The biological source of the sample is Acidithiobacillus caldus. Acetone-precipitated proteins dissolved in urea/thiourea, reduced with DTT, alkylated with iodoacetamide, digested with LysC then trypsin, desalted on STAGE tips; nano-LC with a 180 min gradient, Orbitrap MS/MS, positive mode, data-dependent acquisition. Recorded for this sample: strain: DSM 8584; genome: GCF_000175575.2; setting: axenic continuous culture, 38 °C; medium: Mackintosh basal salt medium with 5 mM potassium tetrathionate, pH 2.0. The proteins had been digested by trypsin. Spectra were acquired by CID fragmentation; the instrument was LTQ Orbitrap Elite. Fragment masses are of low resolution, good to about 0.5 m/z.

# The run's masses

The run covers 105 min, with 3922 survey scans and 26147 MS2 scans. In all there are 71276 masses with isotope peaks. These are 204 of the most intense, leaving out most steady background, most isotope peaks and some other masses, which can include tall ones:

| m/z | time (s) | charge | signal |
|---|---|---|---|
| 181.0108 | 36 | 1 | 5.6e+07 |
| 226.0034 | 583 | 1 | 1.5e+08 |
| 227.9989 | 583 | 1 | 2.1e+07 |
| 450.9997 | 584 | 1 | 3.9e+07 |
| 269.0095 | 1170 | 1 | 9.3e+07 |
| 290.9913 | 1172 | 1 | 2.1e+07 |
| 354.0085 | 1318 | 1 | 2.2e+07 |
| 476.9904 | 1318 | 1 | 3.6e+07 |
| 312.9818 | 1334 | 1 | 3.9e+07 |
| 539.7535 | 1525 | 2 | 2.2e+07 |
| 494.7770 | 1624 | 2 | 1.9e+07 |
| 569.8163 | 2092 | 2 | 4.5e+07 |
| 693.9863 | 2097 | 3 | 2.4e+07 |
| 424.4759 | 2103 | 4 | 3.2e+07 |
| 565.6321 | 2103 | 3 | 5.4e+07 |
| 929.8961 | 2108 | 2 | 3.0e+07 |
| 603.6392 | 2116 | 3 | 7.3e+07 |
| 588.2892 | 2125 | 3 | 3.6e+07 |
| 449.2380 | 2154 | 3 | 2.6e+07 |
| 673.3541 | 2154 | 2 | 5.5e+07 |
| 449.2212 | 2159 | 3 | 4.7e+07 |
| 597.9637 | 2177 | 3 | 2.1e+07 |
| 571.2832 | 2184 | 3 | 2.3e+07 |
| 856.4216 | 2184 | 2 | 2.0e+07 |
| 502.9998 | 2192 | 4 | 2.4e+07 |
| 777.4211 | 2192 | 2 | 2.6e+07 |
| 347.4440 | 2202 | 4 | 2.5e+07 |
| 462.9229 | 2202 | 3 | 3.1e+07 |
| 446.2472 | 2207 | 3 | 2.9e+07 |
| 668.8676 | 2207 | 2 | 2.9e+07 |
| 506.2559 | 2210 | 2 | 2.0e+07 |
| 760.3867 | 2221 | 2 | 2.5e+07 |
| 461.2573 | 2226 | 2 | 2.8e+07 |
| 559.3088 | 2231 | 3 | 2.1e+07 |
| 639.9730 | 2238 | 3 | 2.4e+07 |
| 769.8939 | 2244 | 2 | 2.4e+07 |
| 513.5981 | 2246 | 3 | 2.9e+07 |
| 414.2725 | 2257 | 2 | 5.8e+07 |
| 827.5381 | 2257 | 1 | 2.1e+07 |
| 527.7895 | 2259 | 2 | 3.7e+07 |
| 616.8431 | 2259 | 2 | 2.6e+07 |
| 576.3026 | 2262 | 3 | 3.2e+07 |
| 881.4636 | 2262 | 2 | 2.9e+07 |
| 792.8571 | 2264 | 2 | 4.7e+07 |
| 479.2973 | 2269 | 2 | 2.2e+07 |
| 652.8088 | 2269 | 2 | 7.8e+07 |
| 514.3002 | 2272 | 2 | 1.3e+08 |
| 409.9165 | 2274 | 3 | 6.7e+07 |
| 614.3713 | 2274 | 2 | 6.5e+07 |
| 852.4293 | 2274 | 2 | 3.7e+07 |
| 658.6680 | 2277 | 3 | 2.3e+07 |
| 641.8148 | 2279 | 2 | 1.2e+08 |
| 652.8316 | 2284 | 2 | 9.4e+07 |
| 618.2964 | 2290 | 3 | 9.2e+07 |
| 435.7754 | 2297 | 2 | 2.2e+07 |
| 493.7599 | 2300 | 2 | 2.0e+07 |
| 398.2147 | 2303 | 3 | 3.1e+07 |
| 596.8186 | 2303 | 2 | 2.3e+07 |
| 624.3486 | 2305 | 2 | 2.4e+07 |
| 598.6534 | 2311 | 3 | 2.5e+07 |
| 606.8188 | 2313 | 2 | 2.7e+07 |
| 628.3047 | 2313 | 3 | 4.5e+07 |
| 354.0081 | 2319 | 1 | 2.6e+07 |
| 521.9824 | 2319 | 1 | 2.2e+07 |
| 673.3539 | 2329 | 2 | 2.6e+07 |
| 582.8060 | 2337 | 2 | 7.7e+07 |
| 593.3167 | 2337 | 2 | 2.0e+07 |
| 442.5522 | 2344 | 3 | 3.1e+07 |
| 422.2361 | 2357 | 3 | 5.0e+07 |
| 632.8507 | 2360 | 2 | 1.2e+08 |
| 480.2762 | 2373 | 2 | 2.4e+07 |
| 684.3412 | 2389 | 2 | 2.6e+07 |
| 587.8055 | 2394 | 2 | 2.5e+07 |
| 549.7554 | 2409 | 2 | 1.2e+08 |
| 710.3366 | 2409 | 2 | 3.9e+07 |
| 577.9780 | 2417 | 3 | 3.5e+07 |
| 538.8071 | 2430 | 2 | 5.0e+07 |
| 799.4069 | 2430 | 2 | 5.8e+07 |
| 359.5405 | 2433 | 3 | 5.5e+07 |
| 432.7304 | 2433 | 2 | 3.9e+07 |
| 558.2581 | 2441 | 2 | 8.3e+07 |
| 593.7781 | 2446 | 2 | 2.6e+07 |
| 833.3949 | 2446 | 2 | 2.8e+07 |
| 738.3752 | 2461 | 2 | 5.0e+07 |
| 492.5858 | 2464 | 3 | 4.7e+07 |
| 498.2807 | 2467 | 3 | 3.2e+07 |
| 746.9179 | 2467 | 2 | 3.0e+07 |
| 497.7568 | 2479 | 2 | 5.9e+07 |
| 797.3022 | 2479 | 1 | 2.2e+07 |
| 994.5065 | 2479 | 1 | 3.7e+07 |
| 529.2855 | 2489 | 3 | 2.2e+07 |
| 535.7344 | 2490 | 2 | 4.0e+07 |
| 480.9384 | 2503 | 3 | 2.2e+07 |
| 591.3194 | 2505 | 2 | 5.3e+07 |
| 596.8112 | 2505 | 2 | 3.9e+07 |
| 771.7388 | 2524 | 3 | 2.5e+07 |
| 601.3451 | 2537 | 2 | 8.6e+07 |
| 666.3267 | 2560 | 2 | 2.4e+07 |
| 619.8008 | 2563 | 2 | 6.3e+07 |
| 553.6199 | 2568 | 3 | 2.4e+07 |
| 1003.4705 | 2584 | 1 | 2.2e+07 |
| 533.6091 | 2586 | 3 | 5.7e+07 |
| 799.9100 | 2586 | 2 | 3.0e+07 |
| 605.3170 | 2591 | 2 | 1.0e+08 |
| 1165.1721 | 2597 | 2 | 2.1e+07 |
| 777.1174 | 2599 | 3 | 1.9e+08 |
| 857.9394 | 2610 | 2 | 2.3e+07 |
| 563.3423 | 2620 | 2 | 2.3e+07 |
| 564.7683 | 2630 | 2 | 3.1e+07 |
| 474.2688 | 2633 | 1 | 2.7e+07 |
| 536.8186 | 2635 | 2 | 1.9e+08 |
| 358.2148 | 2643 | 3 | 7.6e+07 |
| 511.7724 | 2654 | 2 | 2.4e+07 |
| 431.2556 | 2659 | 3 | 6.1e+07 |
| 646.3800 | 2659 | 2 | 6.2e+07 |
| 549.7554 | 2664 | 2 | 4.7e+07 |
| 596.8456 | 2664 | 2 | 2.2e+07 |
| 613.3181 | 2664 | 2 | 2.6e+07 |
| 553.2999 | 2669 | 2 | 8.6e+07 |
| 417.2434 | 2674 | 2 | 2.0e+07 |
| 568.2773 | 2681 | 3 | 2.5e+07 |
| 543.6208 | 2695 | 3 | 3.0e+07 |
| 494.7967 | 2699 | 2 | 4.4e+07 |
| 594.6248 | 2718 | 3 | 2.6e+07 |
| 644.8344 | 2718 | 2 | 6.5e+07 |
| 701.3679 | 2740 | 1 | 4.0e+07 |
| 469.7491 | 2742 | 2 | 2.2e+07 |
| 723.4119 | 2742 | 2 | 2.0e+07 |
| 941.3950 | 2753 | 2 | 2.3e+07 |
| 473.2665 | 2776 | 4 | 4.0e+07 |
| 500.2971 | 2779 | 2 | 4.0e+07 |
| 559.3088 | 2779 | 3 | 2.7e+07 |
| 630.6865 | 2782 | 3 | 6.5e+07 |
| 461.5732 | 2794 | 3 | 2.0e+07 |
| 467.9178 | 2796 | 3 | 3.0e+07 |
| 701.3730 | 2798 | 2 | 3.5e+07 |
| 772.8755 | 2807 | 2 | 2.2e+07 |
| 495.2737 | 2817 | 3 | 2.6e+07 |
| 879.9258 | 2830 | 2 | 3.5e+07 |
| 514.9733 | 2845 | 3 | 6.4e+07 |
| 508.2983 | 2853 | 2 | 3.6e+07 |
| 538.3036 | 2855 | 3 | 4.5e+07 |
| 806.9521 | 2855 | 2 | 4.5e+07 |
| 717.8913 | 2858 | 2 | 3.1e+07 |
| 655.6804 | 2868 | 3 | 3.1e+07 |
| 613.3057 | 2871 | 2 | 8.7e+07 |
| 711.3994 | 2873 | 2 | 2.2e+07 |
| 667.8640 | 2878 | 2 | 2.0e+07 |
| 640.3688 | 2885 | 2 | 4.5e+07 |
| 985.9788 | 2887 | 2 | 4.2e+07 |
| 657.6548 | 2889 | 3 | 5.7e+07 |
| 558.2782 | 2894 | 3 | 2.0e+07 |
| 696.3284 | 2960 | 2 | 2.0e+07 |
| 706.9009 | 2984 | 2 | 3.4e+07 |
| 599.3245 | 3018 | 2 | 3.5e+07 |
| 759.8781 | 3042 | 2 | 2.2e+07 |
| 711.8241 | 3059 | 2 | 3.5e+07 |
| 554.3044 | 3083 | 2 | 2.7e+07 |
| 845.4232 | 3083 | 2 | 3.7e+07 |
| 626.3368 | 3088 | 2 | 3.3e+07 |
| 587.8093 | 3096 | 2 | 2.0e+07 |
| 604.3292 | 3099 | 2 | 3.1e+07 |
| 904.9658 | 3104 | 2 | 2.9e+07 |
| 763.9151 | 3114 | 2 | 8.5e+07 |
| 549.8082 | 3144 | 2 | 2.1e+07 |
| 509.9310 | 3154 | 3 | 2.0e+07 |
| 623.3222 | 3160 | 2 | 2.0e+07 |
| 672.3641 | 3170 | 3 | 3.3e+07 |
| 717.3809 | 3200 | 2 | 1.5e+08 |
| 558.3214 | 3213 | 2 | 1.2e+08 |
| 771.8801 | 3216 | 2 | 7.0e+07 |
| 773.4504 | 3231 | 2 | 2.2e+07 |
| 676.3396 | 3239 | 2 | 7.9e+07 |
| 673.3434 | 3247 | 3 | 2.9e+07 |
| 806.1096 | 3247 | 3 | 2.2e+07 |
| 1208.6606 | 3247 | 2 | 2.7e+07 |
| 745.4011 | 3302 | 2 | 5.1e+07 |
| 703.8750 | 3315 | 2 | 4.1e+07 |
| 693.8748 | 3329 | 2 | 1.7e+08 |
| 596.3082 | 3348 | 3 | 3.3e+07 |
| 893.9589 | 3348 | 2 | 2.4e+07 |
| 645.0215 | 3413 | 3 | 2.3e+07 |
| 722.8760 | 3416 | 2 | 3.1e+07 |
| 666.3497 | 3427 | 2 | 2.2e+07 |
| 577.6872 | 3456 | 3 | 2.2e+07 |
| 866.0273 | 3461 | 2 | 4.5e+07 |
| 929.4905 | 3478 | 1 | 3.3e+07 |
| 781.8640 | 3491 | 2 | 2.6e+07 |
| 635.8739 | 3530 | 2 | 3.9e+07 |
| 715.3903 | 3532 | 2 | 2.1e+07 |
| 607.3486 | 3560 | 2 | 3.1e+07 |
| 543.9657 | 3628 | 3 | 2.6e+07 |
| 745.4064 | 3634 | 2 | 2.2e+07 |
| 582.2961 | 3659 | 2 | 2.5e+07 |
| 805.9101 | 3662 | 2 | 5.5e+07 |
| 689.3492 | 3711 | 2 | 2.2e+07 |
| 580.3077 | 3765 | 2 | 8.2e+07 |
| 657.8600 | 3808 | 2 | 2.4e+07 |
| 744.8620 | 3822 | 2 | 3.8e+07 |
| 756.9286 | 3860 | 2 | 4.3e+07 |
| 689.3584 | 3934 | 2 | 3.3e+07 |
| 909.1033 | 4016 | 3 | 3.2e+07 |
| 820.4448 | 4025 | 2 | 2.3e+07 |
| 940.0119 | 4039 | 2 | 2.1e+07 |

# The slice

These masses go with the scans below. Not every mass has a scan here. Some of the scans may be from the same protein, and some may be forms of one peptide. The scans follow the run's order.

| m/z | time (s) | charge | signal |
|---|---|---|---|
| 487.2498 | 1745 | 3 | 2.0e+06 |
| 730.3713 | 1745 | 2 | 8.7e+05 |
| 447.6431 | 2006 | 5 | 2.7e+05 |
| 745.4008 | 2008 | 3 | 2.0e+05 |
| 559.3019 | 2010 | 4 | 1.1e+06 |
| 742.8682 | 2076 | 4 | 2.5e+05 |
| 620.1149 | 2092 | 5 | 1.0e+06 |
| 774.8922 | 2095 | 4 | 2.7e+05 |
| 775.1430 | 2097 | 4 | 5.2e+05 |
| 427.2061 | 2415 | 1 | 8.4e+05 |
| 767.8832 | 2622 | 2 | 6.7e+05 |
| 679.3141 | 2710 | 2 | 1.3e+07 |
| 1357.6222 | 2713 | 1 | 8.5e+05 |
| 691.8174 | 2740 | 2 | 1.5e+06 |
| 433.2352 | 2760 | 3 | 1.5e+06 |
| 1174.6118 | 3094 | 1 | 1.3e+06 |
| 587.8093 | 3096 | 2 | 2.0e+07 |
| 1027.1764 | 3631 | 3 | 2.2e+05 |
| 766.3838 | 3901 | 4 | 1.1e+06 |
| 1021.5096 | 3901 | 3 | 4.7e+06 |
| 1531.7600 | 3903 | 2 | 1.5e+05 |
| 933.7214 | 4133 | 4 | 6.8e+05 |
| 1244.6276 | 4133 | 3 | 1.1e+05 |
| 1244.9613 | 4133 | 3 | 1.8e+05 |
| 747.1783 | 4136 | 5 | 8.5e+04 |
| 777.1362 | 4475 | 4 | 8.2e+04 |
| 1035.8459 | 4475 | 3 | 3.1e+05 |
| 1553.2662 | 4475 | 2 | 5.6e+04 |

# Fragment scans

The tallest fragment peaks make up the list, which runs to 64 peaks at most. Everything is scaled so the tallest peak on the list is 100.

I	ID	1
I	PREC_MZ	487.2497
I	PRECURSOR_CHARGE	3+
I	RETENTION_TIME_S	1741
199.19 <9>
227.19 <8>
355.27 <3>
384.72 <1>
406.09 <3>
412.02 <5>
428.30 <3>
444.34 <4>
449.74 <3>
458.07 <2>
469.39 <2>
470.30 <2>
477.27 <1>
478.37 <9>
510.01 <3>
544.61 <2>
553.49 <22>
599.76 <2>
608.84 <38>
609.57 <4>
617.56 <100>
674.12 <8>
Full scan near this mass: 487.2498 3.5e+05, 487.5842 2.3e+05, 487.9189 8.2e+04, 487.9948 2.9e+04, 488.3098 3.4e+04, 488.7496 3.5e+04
Candidate peptides:
- IIQSYSGGENVHR | 99%
Source protein: Heterodisulfide reductase subunit C (BAE27_03050, A0A1E7YQ88)
Peaks accounted for: a2 199.19 | b2 227.19 | b3 355.27 | y11(3+) 412.02 | y8(2+) 428.30 | y12(3+) 449.74 | y9(2+) 510.01 | y10(2+) 553.49 | y11(2+) 617.56 | y12(2+) 674.12

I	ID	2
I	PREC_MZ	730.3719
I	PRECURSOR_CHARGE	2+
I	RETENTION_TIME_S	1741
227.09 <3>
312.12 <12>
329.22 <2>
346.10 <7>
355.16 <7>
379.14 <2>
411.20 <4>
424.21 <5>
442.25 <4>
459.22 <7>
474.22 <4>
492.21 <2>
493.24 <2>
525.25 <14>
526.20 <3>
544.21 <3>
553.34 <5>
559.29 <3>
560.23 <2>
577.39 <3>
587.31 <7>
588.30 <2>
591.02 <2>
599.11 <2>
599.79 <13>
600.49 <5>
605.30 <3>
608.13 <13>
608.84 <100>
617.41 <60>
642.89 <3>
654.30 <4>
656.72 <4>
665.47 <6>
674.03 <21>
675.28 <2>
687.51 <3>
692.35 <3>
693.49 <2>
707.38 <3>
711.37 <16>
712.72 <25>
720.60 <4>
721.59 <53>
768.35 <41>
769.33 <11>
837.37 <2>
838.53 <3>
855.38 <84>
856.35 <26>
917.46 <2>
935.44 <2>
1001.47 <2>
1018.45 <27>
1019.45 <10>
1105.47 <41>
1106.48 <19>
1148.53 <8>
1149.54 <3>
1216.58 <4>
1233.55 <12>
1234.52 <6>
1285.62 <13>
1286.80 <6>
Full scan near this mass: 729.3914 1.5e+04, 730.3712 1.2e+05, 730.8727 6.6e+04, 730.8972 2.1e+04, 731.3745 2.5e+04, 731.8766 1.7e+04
The same neutral mass as scan 1, at another charge and at about the same time. Recurring here: that scan's b2, b3, y10(2+), y11(2+) and y12(2+).
Candidate peptides:
- IIQSYSGGENVHR | 99%
Source protein: Heterodisulfide reductase subunit C (BAE27_03050, A0A1E7YQ88)
Peaks accounted for: b2 227.09 | y2 312.12 | b3 355.16 | y3 411.20 | b4-H2O 424.21 | b4 442.25 | y4 525.25 | y4 M+1 526.20 | y10(2+) 553.34 | a5 577.39 | b5-H2O 587.31 | b5 605.30 | y11(2+) 617.41 | y5 654.30 | y12(2+) 674.03 | b6-NH3 675.28 | b6 692.35 | y6 711.37 | p-H2O(2+) 721.59 | y7 768.35 | y7 M+1 769.33 | y8-H2O 837.37 | y8 855.38 | y8 M+1 856.35 | b9-H2O 917.46 | b9 935.44 | y9-NH3 1001.47 | y9 1018.45 | y9 M+1 1019.45 | y10 1105.47 | y10 M+1 1106.48 | b11 1148.53 | b11 M+1 1149.54 | y11-NH3 1216.58 | y11 1233.55 | y11 M+1 1234.52 | b12 1285.62 | b12 M+1 1286.80

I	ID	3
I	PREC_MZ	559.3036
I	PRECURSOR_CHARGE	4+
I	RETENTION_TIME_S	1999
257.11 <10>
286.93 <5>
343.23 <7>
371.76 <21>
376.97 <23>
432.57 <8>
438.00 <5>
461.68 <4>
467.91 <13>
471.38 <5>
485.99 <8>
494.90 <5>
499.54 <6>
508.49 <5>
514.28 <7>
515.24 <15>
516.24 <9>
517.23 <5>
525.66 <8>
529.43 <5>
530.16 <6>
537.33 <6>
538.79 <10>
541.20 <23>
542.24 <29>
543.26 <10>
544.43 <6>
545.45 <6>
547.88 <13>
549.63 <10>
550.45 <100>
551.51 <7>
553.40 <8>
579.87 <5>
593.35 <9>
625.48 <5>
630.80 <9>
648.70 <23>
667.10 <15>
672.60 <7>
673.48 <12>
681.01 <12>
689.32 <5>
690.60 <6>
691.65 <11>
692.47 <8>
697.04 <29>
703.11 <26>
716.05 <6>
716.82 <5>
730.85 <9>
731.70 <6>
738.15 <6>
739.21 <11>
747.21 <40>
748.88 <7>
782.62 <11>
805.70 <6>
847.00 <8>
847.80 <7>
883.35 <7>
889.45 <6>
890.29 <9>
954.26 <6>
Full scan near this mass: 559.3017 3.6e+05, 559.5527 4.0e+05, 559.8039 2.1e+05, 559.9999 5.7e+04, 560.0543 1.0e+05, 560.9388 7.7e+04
Candidate peptides:
- KAQEPANLSHSTIDAEAKPVK | 99%
Source protein: Sec-independent protein translocase protein TatA (tatA, A0A1E7YMD3)
Peaks accounted for: y3 343.23 | y7(2+) 371.76 | y4 471.38 | y9(2+) 485.99 | b10(2+) 538.79 | y5 542.24 | y5 M+1 543.26 | y11(2+) 579.87 | b6 625.48 | y12(2+) 648.70 | b13(2+) 689.32 | b14(2+) 747.21 | b15(2+) 782.62 | y15(2+) 805.70 | b16(2+) 847.00 | y17(2+) 889.45 | y18(2+) 954.26

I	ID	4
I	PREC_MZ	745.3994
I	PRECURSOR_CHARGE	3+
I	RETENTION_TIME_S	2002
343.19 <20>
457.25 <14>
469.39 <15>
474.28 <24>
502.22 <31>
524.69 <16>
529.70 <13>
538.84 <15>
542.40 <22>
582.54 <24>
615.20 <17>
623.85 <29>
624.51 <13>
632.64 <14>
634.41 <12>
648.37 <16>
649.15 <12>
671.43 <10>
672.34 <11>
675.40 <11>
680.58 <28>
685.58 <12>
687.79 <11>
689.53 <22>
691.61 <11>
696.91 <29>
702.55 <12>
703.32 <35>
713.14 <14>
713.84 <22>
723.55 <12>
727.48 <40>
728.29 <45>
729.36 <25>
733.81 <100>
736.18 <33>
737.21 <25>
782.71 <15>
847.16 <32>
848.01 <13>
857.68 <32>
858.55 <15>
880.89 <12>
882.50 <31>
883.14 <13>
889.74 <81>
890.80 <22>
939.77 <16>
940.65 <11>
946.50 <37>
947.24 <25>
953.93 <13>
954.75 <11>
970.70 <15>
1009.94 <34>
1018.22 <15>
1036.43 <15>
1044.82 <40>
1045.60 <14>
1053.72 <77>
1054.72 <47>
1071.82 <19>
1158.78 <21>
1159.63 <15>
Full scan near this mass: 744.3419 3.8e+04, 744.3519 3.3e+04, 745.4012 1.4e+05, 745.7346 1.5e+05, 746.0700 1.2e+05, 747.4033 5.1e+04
The same neutral mass as scan 3, at another charge and at about the same time. Shared peaks include that scan's b13(2+), b15(2+), b16(2+), y3, y5, y12(2+), y17(2+) and y18(2+).
Candidate peptides:
- KAQEPANLSHSTIDAEAKPVK | 99%
Source protein: Sec-independent protein translocase protein TatA (tatA, A0A1E7YMD3)
Peaks accounted for: y3 343.19 | b4 457.25 | b10(2+) 538.84 | y5 542.40 | b11(2+) 582.54 | y12(2+) 648.37 | y6 671.43 | b13(2+) 689.53 | b15(2+) 782.71 | b16(2+) 847.16 | y8 857.68 | y8 M+1 858.55 | b17(2+) 882.50 | y17(2+) 889.74 | b18(2+) 946.50 | y18(2+) 953.93 | y9 970.70 | y19(2+) 1018.22 | b20(2+) 1044.82 | y20(2+) 1053.72 | y11 1158.78 | y11 M+1 1159.63

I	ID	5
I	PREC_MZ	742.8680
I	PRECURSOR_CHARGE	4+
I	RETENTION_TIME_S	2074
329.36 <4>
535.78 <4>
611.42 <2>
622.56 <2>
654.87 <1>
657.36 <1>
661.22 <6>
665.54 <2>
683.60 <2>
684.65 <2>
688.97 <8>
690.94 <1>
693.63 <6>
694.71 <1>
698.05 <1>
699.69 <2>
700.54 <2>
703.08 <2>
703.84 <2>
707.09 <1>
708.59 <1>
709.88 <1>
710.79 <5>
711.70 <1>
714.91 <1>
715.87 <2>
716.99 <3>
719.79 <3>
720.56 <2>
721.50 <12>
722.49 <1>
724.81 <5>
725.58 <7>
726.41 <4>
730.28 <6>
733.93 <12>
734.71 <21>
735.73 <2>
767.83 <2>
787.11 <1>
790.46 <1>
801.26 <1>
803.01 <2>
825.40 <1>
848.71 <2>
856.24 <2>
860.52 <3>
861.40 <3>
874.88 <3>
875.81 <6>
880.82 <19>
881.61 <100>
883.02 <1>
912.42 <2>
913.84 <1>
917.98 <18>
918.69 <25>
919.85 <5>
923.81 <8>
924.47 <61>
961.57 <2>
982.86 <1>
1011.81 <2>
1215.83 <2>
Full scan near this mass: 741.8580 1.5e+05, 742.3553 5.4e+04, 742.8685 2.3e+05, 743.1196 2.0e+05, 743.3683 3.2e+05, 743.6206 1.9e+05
Candidate peptides:
- AQEPANLSHSTIDAEAKPVKESESVHHG | 90%
Source protein: Sec-independent protein translocase protein TatA (tatA, A0A1E7YMD3)
Peaks accounted for: b3 329.36 | y6 665.54 | b21-H2O(3+) 733.93 | y14(2+) 767.83 | y16(2+) 860.52 | y8 881.61 | y26-H2O(3+) 917.98

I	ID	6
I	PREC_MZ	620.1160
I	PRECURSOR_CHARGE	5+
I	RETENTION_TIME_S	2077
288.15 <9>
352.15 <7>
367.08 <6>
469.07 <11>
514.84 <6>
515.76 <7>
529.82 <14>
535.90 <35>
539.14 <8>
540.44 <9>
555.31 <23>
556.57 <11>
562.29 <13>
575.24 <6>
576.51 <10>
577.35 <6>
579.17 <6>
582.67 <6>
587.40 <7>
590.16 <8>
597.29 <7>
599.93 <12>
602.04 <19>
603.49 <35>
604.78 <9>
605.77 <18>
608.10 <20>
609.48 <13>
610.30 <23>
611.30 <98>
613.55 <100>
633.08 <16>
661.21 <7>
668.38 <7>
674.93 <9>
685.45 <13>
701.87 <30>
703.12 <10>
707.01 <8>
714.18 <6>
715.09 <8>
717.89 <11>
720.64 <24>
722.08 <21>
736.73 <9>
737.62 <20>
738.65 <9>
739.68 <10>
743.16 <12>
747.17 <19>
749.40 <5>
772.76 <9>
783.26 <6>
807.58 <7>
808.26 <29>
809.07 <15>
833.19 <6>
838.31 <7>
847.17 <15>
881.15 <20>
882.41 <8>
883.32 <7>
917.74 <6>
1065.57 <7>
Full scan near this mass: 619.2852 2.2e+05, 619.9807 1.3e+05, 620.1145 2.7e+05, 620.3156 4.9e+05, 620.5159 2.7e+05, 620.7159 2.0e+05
Candidate peptides:
- KAQEPANLSHSTIDAEAKPVKESESVHHG | 90%
Source protein: Sec-independent protein translocase protein TatA (tatA, A0A1E7YMD3)
Peaks accounted for: y15(3+) 535.90 | a6 597.29 | y11(2+) 603.49 | b12(2+) 633.08 | y13(2+) 703.12 | b14(2+) 747.17 | b16(2+) 847.17 | y8 or y25(3+) 881.15 | b17(2+) 882.41

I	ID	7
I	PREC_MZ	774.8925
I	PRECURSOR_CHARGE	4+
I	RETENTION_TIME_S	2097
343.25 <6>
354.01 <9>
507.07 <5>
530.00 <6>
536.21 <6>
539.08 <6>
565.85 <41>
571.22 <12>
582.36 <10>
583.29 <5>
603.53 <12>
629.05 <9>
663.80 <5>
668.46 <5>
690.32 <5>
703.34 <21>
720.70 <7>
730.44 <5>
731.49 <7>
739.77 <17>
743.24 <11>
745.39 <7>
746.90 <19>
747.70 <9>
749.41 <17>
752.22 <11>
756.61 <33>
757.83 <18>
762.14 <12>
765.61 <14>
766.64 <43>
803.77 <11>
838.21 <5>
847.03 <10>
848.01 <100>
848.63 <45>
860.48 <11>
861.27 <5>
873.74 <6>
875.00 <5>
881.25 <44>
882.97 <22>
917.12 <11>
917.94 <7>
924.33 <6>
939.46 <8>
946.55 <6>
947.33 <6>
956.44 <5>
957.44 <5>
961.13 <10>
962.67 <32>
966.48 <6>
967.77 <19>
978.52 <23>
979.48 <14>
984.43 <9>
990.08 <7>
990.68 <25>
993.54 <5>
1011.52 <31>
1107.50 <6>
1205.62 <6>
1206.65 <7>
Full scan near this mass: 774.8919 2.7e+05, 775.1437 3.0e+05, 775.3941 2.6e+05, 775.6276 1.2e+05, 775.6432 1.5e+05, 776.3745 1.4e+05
Same neutral mass as scan 6, at another charge and at about the same time. The peaks in common include scan 6's b14(2+), b16(2+) and y11(2+).
Candidate peptides:
- KAQEPANLSHSTIDAEAKPVKESESVHHG | 99%
Source protein: Sec-independent protein translocase protein TatA (tatA, A0A1E7YMD3)
Peaks accounted for: b11(2+) 582.36 | y11(2+) 603.53 | b14(2+) 746.90 | y7 752.22 | b16(2+) 847.03 | y24(3+) 848.63 | y16(2+) 860.48 | y8 881.25 | y17(2+) 917.12 | b9 939.46 | b18(2+) 946.55 | y18(2+) 967.77 | y11 1205.62

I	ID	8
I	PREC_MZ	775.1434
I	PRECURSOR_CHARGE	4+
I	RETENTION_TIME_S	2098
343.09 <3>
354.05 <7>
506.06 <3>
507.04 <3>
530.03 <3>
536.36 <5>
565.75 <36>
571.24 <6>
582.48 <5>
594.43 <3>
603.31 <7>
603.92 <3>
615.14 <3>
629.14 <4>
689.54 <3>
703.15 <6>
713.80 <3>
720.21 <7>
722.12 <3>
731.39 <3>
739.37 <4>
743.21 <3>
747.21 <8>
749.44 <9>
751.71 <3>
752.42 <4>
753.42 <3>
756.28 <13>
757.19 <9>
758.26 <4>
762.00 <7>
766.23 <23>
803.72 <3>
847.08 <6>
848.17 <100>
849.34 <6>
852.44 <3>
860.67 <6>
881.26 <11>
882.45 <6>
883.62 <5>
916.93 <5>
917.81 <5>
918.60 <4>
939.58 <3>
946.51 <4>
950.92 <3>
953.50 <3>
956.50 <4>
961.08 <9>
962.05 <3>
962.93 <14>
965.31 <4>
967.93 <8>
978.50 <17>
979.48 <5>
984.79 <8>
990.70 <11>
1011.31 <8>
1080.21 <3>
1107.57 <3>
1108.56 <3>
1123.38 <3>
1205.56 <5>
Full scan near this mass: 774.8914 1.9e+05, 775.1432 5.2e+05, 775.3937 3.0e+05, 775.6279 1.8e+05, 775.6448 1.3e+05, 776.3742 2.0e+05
Candidate peptides:
- KAQEPANLSHSTIDAEAKPVKESESVHHG picked at isotope +1 | 99%
Source protein: Sec-independent protein translocase protein TatA (tatA, A0A1E7YMD3)
Peaks accounted for: b7 739.37 | y21(3+) 749.44 | y7 752.42 | b16(2+) 847.08 | b8 852.44 | y16(2+) 860.67 | y8 881.26 | b9 939.58 | b18(2+) 946.51 | y18(2+) 967.93 | y19(2+) 1011.31 | y11 1205.56

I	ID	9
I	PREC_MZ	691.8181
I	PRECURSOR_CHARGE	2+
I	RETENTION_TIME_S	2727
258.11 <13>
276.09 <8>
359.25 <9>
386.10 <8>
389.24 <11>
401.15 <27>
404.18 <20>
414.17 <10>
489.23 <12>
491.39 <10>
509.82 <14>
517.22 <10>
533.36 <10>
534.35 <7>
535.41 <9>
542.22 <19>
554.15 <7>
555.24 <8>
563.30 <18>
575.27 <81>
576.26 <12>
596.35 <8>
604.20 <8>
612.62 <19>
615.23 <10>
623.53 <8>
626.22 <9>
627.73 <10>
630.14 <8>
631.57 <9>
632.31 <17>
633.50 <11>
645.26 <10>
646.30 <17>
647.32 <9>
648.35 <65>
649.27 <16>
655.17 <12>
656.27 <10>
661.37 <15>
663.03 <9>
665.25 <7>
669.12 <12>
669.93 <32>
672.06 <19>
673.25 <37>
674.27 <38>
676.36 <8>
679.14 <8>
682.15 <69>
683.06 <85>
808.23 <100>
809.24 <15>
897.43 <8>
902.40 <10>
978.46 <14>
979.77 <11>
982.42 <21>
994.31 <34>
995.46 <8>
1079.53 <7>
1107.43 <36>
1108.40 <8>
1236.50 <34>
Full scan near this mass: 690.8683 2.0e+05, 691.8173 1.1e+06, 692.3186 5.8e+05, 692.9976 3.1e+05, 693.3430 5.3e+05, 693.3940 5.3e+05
Candidate peptides:
- REDYEDWLEK | 99%
Source protein: Heterodisulfide reductase subunit C (BAE27_00990, A0A1E7YQU1)
Peaks accounted for: a2 or y2-H2O 258.11 | y2 276.09 | y3 389.24 | b3 401.15 | b8(2+) 554.15 | y4 575.27 | y4 M+1 576.26 | a5 665.25 | y5-NH3 673.25 | b5-NH3 676.36 | p-H2O(2+) 683.06 | b6 808.23 | b6 M+1 809.24 | y7 982.42 | b7 994.31 | b7 M+1 995.46 | b8 1107.43 | b8 M+1 1108.40 | b9 1236.50

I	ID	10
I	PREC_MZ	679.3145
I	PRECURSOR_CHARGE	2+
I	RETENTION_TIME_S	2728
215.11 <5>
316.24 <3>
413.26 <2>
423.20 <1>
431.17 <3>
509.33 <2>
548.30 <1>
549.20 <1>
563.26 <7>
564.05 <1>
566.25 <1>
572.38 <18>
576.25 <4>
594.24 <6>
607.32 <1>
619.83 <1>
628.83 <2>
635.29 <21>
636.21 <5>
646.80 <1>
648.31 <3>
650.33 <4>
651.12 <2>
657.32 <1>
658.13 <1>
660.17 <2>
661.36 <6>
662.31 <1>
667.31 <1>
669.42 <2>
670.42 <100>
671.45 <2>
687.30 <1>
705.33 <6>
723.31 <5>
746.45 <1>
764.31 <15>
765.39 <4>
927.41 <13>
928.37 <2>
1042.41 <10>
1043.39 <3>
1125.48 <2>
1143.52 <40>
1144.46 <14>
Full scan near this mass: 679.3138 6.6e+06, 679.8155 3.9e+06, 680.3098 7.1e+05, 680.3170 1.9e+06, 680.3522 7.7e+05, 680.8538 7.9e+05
Candidate peptides:
- TLTDYEPDFEK | 99%
Source protein: Heterodisulfide reductase subunit C (BAE27_03050, A0A1E7YQ88)
Peaks accounted for: b2 215.11 | b3 316.24 | b4-H2O 413.26 | y3 423.20 | b4 431.17 | y9-H2O(2+) 563.26 | y9(2+) 572.38 | b5-H2O 576.25 | b5 594.24 | y5 635.29 | y5 M+1 636.21 | p-H2O(2+) 670.42 | b6-H2O 705.33 | b6 723.31 | y6 764.31 | y6 M+1 765.39 | y7 927.41 | y7 M+1 928.37 | y8 1042.41 | y8 M+1 1043.39 | y9-H2O 1125.48 | y9 1143.52 | y9 M+1 1144.46

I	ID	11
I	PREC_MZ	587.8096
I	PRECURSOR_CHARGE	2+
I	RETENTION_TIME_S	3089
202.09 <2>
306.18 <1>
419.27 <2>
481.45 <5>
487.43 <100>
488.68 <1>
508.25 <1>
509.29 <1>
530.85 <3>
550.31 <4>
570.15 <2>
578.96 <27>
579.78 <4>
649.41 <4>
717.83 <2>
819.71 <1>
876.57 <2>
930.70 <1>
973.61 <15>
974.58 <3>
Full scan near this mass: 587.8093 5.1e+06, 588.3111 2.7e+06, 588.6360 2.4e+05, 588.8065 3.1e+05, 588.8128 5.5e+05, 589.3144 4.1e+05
Candidate peptides:
- NSPGGLVMIMR | 99%
Source protein: Heterodisulfide reductase subunit C (BAE27_00990, A0A1E7YQU1)
Peaks accounted for: b2 202.09 | y2 306.18 | y3 419.27 | y9(2+) 487.43 | b6-H2O 508.25 | b6-NH3 509.29 | y10(2+) 530.85 | y4 550.31 | p-H2O(2+) 578.96 | y5 649.41 | y9 973.61 | y9 M+1 974.58

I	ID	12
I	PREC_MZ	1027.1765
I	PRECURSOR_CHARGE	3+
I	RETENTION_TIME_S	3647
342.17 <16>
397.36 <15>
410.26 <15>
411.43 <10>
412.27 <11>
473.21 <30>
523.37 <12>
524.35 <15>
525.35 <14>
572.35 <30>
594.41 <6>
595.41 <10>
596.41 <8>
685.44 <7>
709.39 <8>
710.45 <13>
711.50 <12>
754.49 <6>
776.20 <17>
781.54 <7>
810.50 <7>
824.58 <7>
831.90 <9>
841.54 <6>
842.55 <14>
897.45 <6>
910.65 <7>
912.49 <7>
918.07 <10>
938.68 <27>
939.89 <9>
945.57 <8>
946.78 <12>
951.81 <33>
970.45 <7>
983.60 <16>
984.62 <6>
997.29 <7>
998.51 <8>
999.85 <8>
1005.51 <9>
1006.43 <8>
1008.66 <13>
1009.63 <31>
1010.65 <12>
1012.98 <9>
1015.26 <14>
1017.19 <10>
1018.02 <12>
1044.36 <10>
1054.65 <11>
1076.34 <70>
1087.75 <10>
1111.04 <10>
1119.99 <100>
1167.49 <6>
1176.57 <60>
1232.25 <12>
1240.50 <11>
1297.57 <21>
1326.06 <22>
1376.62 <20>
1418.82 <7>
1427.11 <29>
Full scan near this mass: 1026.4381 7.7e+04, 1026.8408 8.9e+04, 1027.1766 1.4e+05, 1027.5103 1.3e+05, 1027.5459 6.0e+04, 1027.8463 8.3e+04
Candidate peptides:
- LITTGNQLSPDM[Oxidation]IQ[Deamidated]PDHFPDWGPNIQK | 55%
- LITTGNQLSPDM[Oxidation]IQPDHFPDWGPN[Deamidated]IQK | 25%
- LITTGNQLSPDM[Oxidation]IQPDHFPDWGPNIQ[Deamidated]K | 5%
Source protein: Heterodisulfide reductase subunit C (BAE27_00990, A0A1E7YQU1)
Fragments explained for the first candidate: a6 572.35 | b7-H2O 710.45 | y13(2+) 776.20 | b8 841.54 | y7 842.55 | b9-H2O 910.65 | y25(3+) 951.81 | y16(2+) 970.45 | y9 1054.65 | y18(2+) 1076.34 | y19(2+) or b20(2+) 1119.99 | y20-H2O(2+) 1167.49 | y20(2+) 1176.57 | y21(2+) 1240.50 | y22(2+) 1297.57 | y23(2+) 1326.06 | y24(2+) 1376.62 | y25(2+) 1427.11

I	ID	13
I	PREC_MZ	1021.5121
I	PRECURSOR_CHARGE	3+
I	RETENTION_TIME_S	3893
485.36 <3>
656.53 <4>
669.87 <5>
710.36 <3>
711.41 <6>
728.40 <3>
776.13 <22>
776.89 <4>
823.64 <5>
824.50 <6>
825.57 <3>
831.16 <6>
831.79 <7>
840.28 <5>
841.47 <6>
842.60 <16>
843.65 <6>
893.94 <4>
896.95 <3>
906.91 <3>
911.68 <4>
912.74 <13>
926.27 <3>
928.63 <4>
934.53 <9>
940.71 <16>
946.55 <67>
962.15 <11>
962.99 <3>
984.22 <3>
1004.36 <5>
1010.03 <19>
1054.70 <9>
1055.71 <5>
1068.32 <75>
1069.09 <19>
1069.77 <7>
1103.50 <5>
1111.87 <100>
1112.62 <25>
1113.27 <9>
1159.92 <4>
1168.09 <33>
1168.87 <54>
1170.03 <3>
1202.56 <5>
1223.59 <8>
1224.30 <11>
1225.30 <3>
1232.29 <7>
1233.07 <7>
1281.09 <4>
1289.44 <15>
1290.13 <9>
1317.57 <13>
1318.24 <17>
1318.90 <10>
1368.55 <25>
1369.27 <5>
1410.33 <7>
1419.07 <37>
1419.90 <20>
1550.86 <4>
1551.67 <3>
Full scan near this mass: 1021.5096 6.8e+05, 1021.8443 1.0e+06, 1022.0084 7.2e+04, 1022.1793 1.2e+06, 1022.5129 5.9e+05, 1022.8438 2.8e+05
Candidate peptides:
- LITTGNQLSPDMIQPDHFPDWGPNIQK | 99%
Source protein: Heterodisulfide reductase subunit C (BAE27_00990, A0A1E7YQU1)
Peaks accounted for: y4-NH3 485.36 | y6 656.53 | y11(2+) 669.87 | b7-H2O 710.36 | b7-NH3 711.41 | b7 728.40 | y13(2+) 776.13 | b8 841.47 | y7 842.60 | y7 M+1 843.65 | y24(3+) 912.74 | b9 928.63 | y25(3+) 946.55 | y16(2+) 962.15 | y9 1054.70 | y9 M+1 1055.71 | y18(2+) 1068.32 | y19(2+) 1111.87 | a11 1112.62 | y20(2+) 1168.09 | y21(2+) 1232.29 | b23(2+) 1281.09 | y22(2+) 1289.44 | y23(2+) 1317.57 | y24(2+) 1368.55 | y25(2+) 1419.07 | y13 1550.86 | y13 M+1 1551.67

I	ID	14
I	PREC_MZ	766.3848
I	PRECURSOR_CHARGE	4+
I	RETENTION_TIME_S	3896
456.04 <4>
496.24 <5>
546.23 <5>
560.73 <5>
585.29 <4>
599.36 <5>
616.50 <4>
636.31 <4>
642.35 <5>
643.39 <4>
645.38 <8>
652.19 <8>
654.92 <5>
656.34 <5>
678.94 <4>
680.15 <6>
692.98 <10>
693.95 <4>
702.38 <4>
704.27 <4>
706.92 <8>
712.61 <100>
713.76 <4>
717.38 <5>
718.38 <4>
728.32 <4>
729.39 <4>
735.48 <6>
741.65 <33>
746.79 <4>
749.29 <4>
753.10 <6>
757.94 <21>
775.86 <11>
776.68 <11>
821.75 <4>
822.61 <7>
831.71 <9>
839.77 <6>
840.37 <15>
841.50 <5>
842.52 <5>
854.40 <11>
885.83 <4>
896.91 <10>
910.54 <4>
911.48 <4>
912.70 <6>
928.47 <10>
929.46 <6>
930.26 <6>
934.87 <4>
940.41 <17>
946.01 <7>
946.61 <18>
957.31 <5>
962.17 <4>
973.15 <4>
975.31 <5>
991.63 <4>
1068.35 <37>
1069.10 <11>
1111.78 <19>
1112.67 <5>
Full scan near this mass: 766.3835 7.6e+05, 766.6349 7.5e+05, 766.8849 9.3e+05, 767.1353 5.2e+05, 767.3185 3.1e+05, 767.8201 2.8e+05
The same neutral mass as scan 13, at another charge and at about the same time. The peaks in common include that scan's b7, b9, y6, y13(2+), y18(2+) and y19(2+).
Candidate peptides:
- LITTGNQLSPDMIQPDHFPDWGPNIQK | 99%
Source protein: Heterodisulfide reductase subunit C (BAE27_00990, A0A1E7YQU1)
Peaks accounted for: y5 599.36 | y6 656.34 | b13(2+) 692.98 | y18(3+) 712.61 | b7 728.32 | y19(3+) 741.65 | y13(2+) 775.86 | y14(2+) 840.37 | y15(2+) 896.91 | b9-H2O 910.54 | b9 928.47 | b9 M+1 929.46 | y8-NH3 or y25-H2O(3+) 940.41 | y18(2+) 1068.35 | y19(2+) 1111.78

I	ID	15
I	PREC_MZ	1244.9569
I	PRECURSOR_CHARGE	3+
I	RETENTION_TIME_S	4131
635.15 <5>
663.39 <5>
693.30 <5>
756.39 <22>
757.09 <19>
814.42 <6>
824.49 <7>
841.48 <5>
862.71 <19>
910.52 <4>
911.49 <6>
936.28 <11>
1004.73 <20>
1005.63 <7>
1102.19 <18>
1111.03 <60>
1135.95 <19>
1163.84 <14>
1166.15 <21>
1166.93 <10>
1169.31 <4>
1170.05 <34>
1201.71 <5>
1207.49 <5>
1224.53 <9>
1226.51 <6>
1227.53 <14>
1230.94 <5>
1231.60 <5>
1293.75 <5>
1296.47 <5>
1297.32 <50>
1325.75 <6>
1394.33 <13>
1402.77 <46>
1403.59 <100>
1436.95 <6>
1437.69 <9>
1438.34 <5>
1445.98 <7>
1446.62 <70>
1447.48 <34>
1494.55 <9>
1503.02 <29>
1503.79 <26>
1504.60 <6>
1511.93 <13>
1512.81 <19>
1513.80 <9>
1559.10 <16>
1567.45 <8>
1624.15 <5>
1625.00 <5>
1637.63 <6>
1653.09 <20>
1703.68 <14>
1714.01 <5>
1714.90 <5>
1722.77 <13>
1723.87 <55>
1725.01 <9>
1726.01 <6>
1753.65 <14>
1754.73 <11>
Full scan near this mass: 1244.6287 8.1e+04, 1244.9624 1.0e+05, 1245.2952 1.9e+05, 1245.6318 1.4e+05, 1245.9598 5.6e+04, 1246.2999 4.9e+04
Candidate peptides:
- LITTGNQLSPDMIQ[Deamidated]PDHFPDWGPNIQKVEGDLR | 40%
Source protein: Heterodisulfide reductase subunit C (BAE27_00990, A0A1E7YQU1), if the peptide is right
Peaks accounted for: y11(2+) 635.15 | y12(2+) 663.39 | y13(2+) 756.39 | b8-NH3 824.49 | b8 841.48 | y15(2+) 862.71 | b9-H2O 910.52 | b9-NH3 911.49 | y16(2+) 936.28 | y17(2+) 1004.73 | y19(2+) or b30(3+) 1111.03 | y30(3+) 1135.95 | y20-H2O(2+) 1166.15 | y31(3+) 1170.05 | y32(3+) 1207.49 | b22-NH3(2+) or b22-H2O(2+) 1224.53 | y21(2+) 1231.60 | y22(2+) 1297.32 | y12 1325.75 | y24-H2O(2+) 1394.33 | y24(2+) 1403.59 | y25-H2O(2+) 1437.69 | y25(2+) 1446.62 | y26(2+) 1503.02 | y13 1511.93 | y27(2+) 1567.45 | y28(2+) 1624.15 | b29(2+) 1637.63 | y29(2+) 1653.09 | y30(2+) 1703.68 | y15 1723.87 | y15 M+1 1725.01 | y31(2+) 1753.65

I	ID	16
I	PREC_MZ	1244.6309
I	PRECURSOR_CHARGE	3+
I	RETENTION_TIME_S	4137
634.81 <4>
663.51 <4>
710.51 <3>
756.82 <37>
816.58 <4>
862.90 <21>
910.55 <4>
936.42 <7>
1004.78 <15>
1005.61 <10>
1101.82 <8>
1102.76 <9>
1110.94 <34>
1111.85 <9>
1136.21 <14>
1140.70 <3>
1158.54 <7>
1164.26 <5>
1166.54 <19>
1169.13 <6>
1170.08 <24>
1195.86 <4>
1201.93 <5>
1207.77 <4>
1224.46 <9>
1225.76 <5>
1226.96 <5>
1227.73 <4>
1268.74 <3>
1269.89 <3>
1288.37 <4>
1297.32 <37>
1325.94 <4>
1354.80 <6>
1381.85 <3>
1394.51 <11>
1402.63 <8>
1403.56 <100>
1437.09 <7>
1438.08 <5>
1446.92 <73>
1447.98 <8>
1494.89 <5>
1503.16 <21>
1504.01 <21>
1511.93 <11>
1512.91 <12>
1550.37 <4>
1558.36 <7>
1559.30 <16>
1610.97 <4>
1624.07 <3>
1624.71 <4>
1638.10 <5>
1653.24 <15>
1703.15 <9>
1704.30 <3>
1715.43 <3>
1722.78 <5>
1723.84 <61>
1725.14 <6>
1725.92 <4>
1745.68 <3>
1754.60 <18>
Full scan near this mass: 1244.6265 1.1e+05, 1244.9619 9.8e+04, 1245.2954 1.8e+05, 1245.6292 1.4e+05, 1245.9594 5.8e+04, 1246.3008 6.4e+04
Against scan 13, this peptide measures about 669.36 Da heavier. Moved by the same mass, divided by the ion's charge: that scan's y6 to 1325.94 (y12 here), y7 to 1511.93 (y13 here), y9 to 1723.84 (y15 here), y11(2+) to 1004.78 (y17(2+) here), y18(2+) to 1402.63 (y24(2+) here).
Candidate peptides:
- LITTGNQLSPDMIQPDHFPDWGPNIQKVEGDLR | 90%
Source protein: Heterodisulfide reductase subunit C (BAE27_00990, A0A1E7YQU1)
Peaks accounted for: y12(2+) 663.51 | b7-H2O 710.51 | y13(2+) 756.82 | y7 816.58 | b16(2+) or y15(2+) 862.90 | b9-H2O 910.55 | y16(2+) 936.42 | y17(2+) 1004.78 | b11 1140.70 | y11 1268.74 | y11 M+1 1269.89 | y12 1325.94 | y24(2+) 1402.63 | y26(2+) 1503.16 | y13 1511.93 | b14 1512.91 | y28(2+) 1624.07 | y30(2+) 1703.15 | y15 1723.84 | b16 1725.14

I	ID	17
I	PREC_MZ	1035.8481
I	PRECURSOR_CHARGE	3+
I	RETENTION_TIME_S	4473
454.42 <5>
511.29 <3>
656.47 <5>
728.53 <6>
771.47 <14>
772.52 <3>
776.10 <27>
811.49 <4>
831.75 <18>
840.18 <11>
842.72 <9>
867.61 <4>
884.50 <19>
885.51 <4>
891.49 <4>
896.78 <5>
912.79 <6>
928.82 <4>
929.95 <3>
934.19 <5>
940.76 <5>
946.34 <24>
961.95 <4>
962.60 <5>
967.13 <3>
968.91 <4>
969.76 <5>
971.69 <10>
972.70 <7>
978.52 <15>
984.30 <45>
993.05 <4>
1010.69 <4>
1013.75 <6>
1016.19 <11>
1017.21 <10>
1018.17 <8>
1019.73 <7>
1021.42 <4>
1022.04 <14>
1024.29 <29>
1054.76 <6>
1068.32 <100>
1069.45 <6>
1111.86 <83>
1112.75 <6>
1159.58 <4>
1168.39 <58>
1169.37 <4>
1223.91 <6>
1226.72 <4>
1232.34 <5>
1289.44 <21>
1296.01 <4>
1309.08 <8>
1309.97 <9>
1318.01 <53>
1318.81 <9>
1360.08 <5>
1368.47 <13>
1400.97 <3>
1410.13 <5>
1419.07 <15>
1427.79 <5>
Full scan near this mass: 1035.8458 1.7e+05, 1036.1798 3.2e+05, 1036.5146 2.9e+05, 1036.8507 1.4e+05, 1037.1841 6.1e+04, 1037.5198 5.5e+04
Compared with scan 13, the neutral mass is about 43.01 Da heavier. Shared peaks include that scan's y19(2+), y20(2+), y21(2+), y22(2+), y23(2+), y24(2+), y25(2+) and y25(3+). Moved by the same mass: that scan's b7 to 771.47, b9 to 971.69.
Candidate peptides:
- [Carbamyl]-LITTGNQLSPDMIQPDHFPDWGPNIQK | 85%
Source protein: Heterodisulfide reductase subunit C (BAE27_00990, A0A1E7YQU1)
Peaks accounted for: b4-H2O 454.42 | b5-H2O 511.29 | y6 656.47 | b7 771.47 | b7 M+1 772.52 | y13(2+) 776.10 | y14(2+) 840.18 | y7 842.72 | b8-NH3 867.61 | b8 or b16(2+) 884.50 | y15(2+) 896.78 | y25(3+) 946.34 | y16(2+) 961.95 | b9 971.69 | b9 M+1 972.70 | y26(3+) 984.30 | y17(2+) 1019.73 | y9 1054.76 | y18(2+) 1068.32 | y19(2+) 1111.86 | y20(2+) 1168.39 | y21(2+) 1232.34 | y22(2+) 1289.44 | y23-H2O(2+) or y23-NH3(2+) 1309.08 | y23(2+) 1318.01 | y24(2+) 1368.47 | y25(2+) 1419.07 | b13 1427.79

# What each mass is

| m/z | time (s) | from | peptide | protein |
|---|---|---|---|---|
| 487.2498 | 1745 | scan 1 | IIQSYSGGENVHR | Heterodisulfide reductase subunit C (A0A1E7YQ88) |
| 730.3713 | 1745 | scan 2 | IIQSYSGGENVHR | Heterodisulfide reductase subunit C (A0A1E7YQ88) |
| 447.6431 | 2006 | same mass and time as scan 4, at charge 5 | KAQEPANLSHSTIDAEAKPVK | tatA |
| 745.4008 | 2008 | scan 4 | KAQEPANLSHSTIDAEAKPVK | tatA |
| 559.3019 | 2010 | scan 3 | KAQEPANLSHSTIDAEAKPVK | tatA |
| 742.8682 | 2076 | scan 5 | AQEPANLSHSTIDAEAKPVKESESVHHG | tatA |
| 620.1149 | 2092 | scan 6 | KAQEPANLSHSTIDAEAKPVKESESVHHG | tatA |
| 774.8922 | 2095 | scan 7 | KAQEPANLSHSTIDAEAKPVKESESVHHG | tatA |
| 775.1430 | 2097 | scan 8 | KAQEPANLSHSTIDAEAKPVKESESVHHG picked at isotope +1 | tatA |
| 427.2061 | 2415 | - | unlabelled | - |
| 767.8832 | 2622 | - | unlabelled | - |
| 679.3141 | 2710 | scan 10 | TLTDYEPDFEK | Heterodisulfide reductase subunit C (A0A1E7YQ88) |
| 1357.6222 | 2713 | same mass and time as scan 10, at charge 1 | TLTDYEPDFEK | Heterodisulfide reductase subunit C (A0A1E7YQ88) |
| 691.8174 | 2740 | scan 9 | REDYEDWLEK | Heterodisulfide reductase subunit C (A0A1E7YQU1) |
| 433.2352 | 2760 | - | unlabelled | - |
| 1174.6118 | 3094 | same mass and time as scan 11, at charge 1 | NSPGGLVMIMR | Heterodisulfide reductase subunit C (A0A1E7YQU1) |
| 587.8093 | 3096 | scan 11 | NSPGGLVMIMR | Heterodisulfide reductase subunit C (A0A1E7YQU1) |
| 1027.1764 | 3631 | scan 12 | LITTGNQLSPDM[Oxidation]IQ[Deamidated]PDHFPDWGPNIQK (uncertain) | Heterodisulfide reductase subunit C (A0A1E7YQU1) |
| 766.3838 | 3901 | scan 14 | LITTGNQLSPDMIQPDHFPDWGPNIQK | Heterodisulfide reductase subunit C (A0A1E7YQU1) |
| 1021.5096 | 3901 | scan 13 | LITTGNQLSPDMIQPDHFPDWGPNIQK | Heterodisulfide reductase subunit C (A0A1E7YQU1) |
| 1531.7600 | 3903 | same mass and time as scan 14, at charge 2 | LITTGNQLSPDMIQPDHFPDWGPNIQK | Heterodisulfide reductase subunit C (A0A1E7YQU1) |
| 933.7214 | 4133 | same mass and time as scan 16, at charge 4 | LITTGNQLSPDMIQPDHFPDWGPNIQKVEGDLR | Heterodisulfide reductase subunit C (A0A1E7YQU1) |
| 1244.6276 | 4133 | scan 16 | LITTGNQLSPDMIQPDHFPDWGPNIQKVEGDLR | Heterodisulfide reductase subunit C (A0A1E7YQU1) |
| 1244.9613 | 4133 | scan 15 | LITTGNQLSPDMIQ[Deamidated]PDHFPDWGPNIQKVEGDLR (only a guess) | Heterodisulfide reductase subunit C (A0A1E7YQU1), if the peptide is right |
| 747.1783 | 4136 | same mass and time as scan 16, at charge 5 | LITTGNQLSPDMIQPDHFPDWGPNIQKVEGDLR | Heterodisulfide reductase subunit C (A0A1E7YQU1) |
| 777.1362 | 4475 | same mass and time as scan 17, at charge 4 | [Carbamyl]-LITTGNQLSPDMIQPDHFPDWGPNIQK | Heterodisulfide reductase subunit C (A0A1E7YQU1) |
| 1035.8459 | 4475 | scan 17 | [Carbamyl]-LITTGNQLSPDMIQPDHFPDWGPNIQK | Heterodisulfide reductase subunit C (A0A1E7YQU1) |
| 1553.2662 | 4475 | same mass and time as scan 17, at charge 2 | [Carbamyl]-LITTGNQLSPDMIQPDHFPDWGPNIQK | Heterodisulfide reductase subunit C (A0A1E7YQU1) |

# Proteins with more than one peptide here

- Scans 1, 2 and 10: 2 peptides of Heterodisulfide reductase subunit C (BAE27_03050, A0A1E7YQ88). These scans cover residues 39-62 of its 239 residues.
- Scans 3, 4, 5, 6, 7 and 8: 3 peptides of Sec-independent protein translocase protein TatA (tatA, A0A1E7YMD3). These scans cover residues 50-78 of its 78 residues.
- Scans 9, 11, 12, 13, 14, 16 and 17: 4 peptides of Heterodisulfide reductase subunit C (BAE27_00990, A0A1E7YQU1). These scans cover residues 81-91, 116-148 and 208-217 of its 220 residues. Scan 15 may belong here too.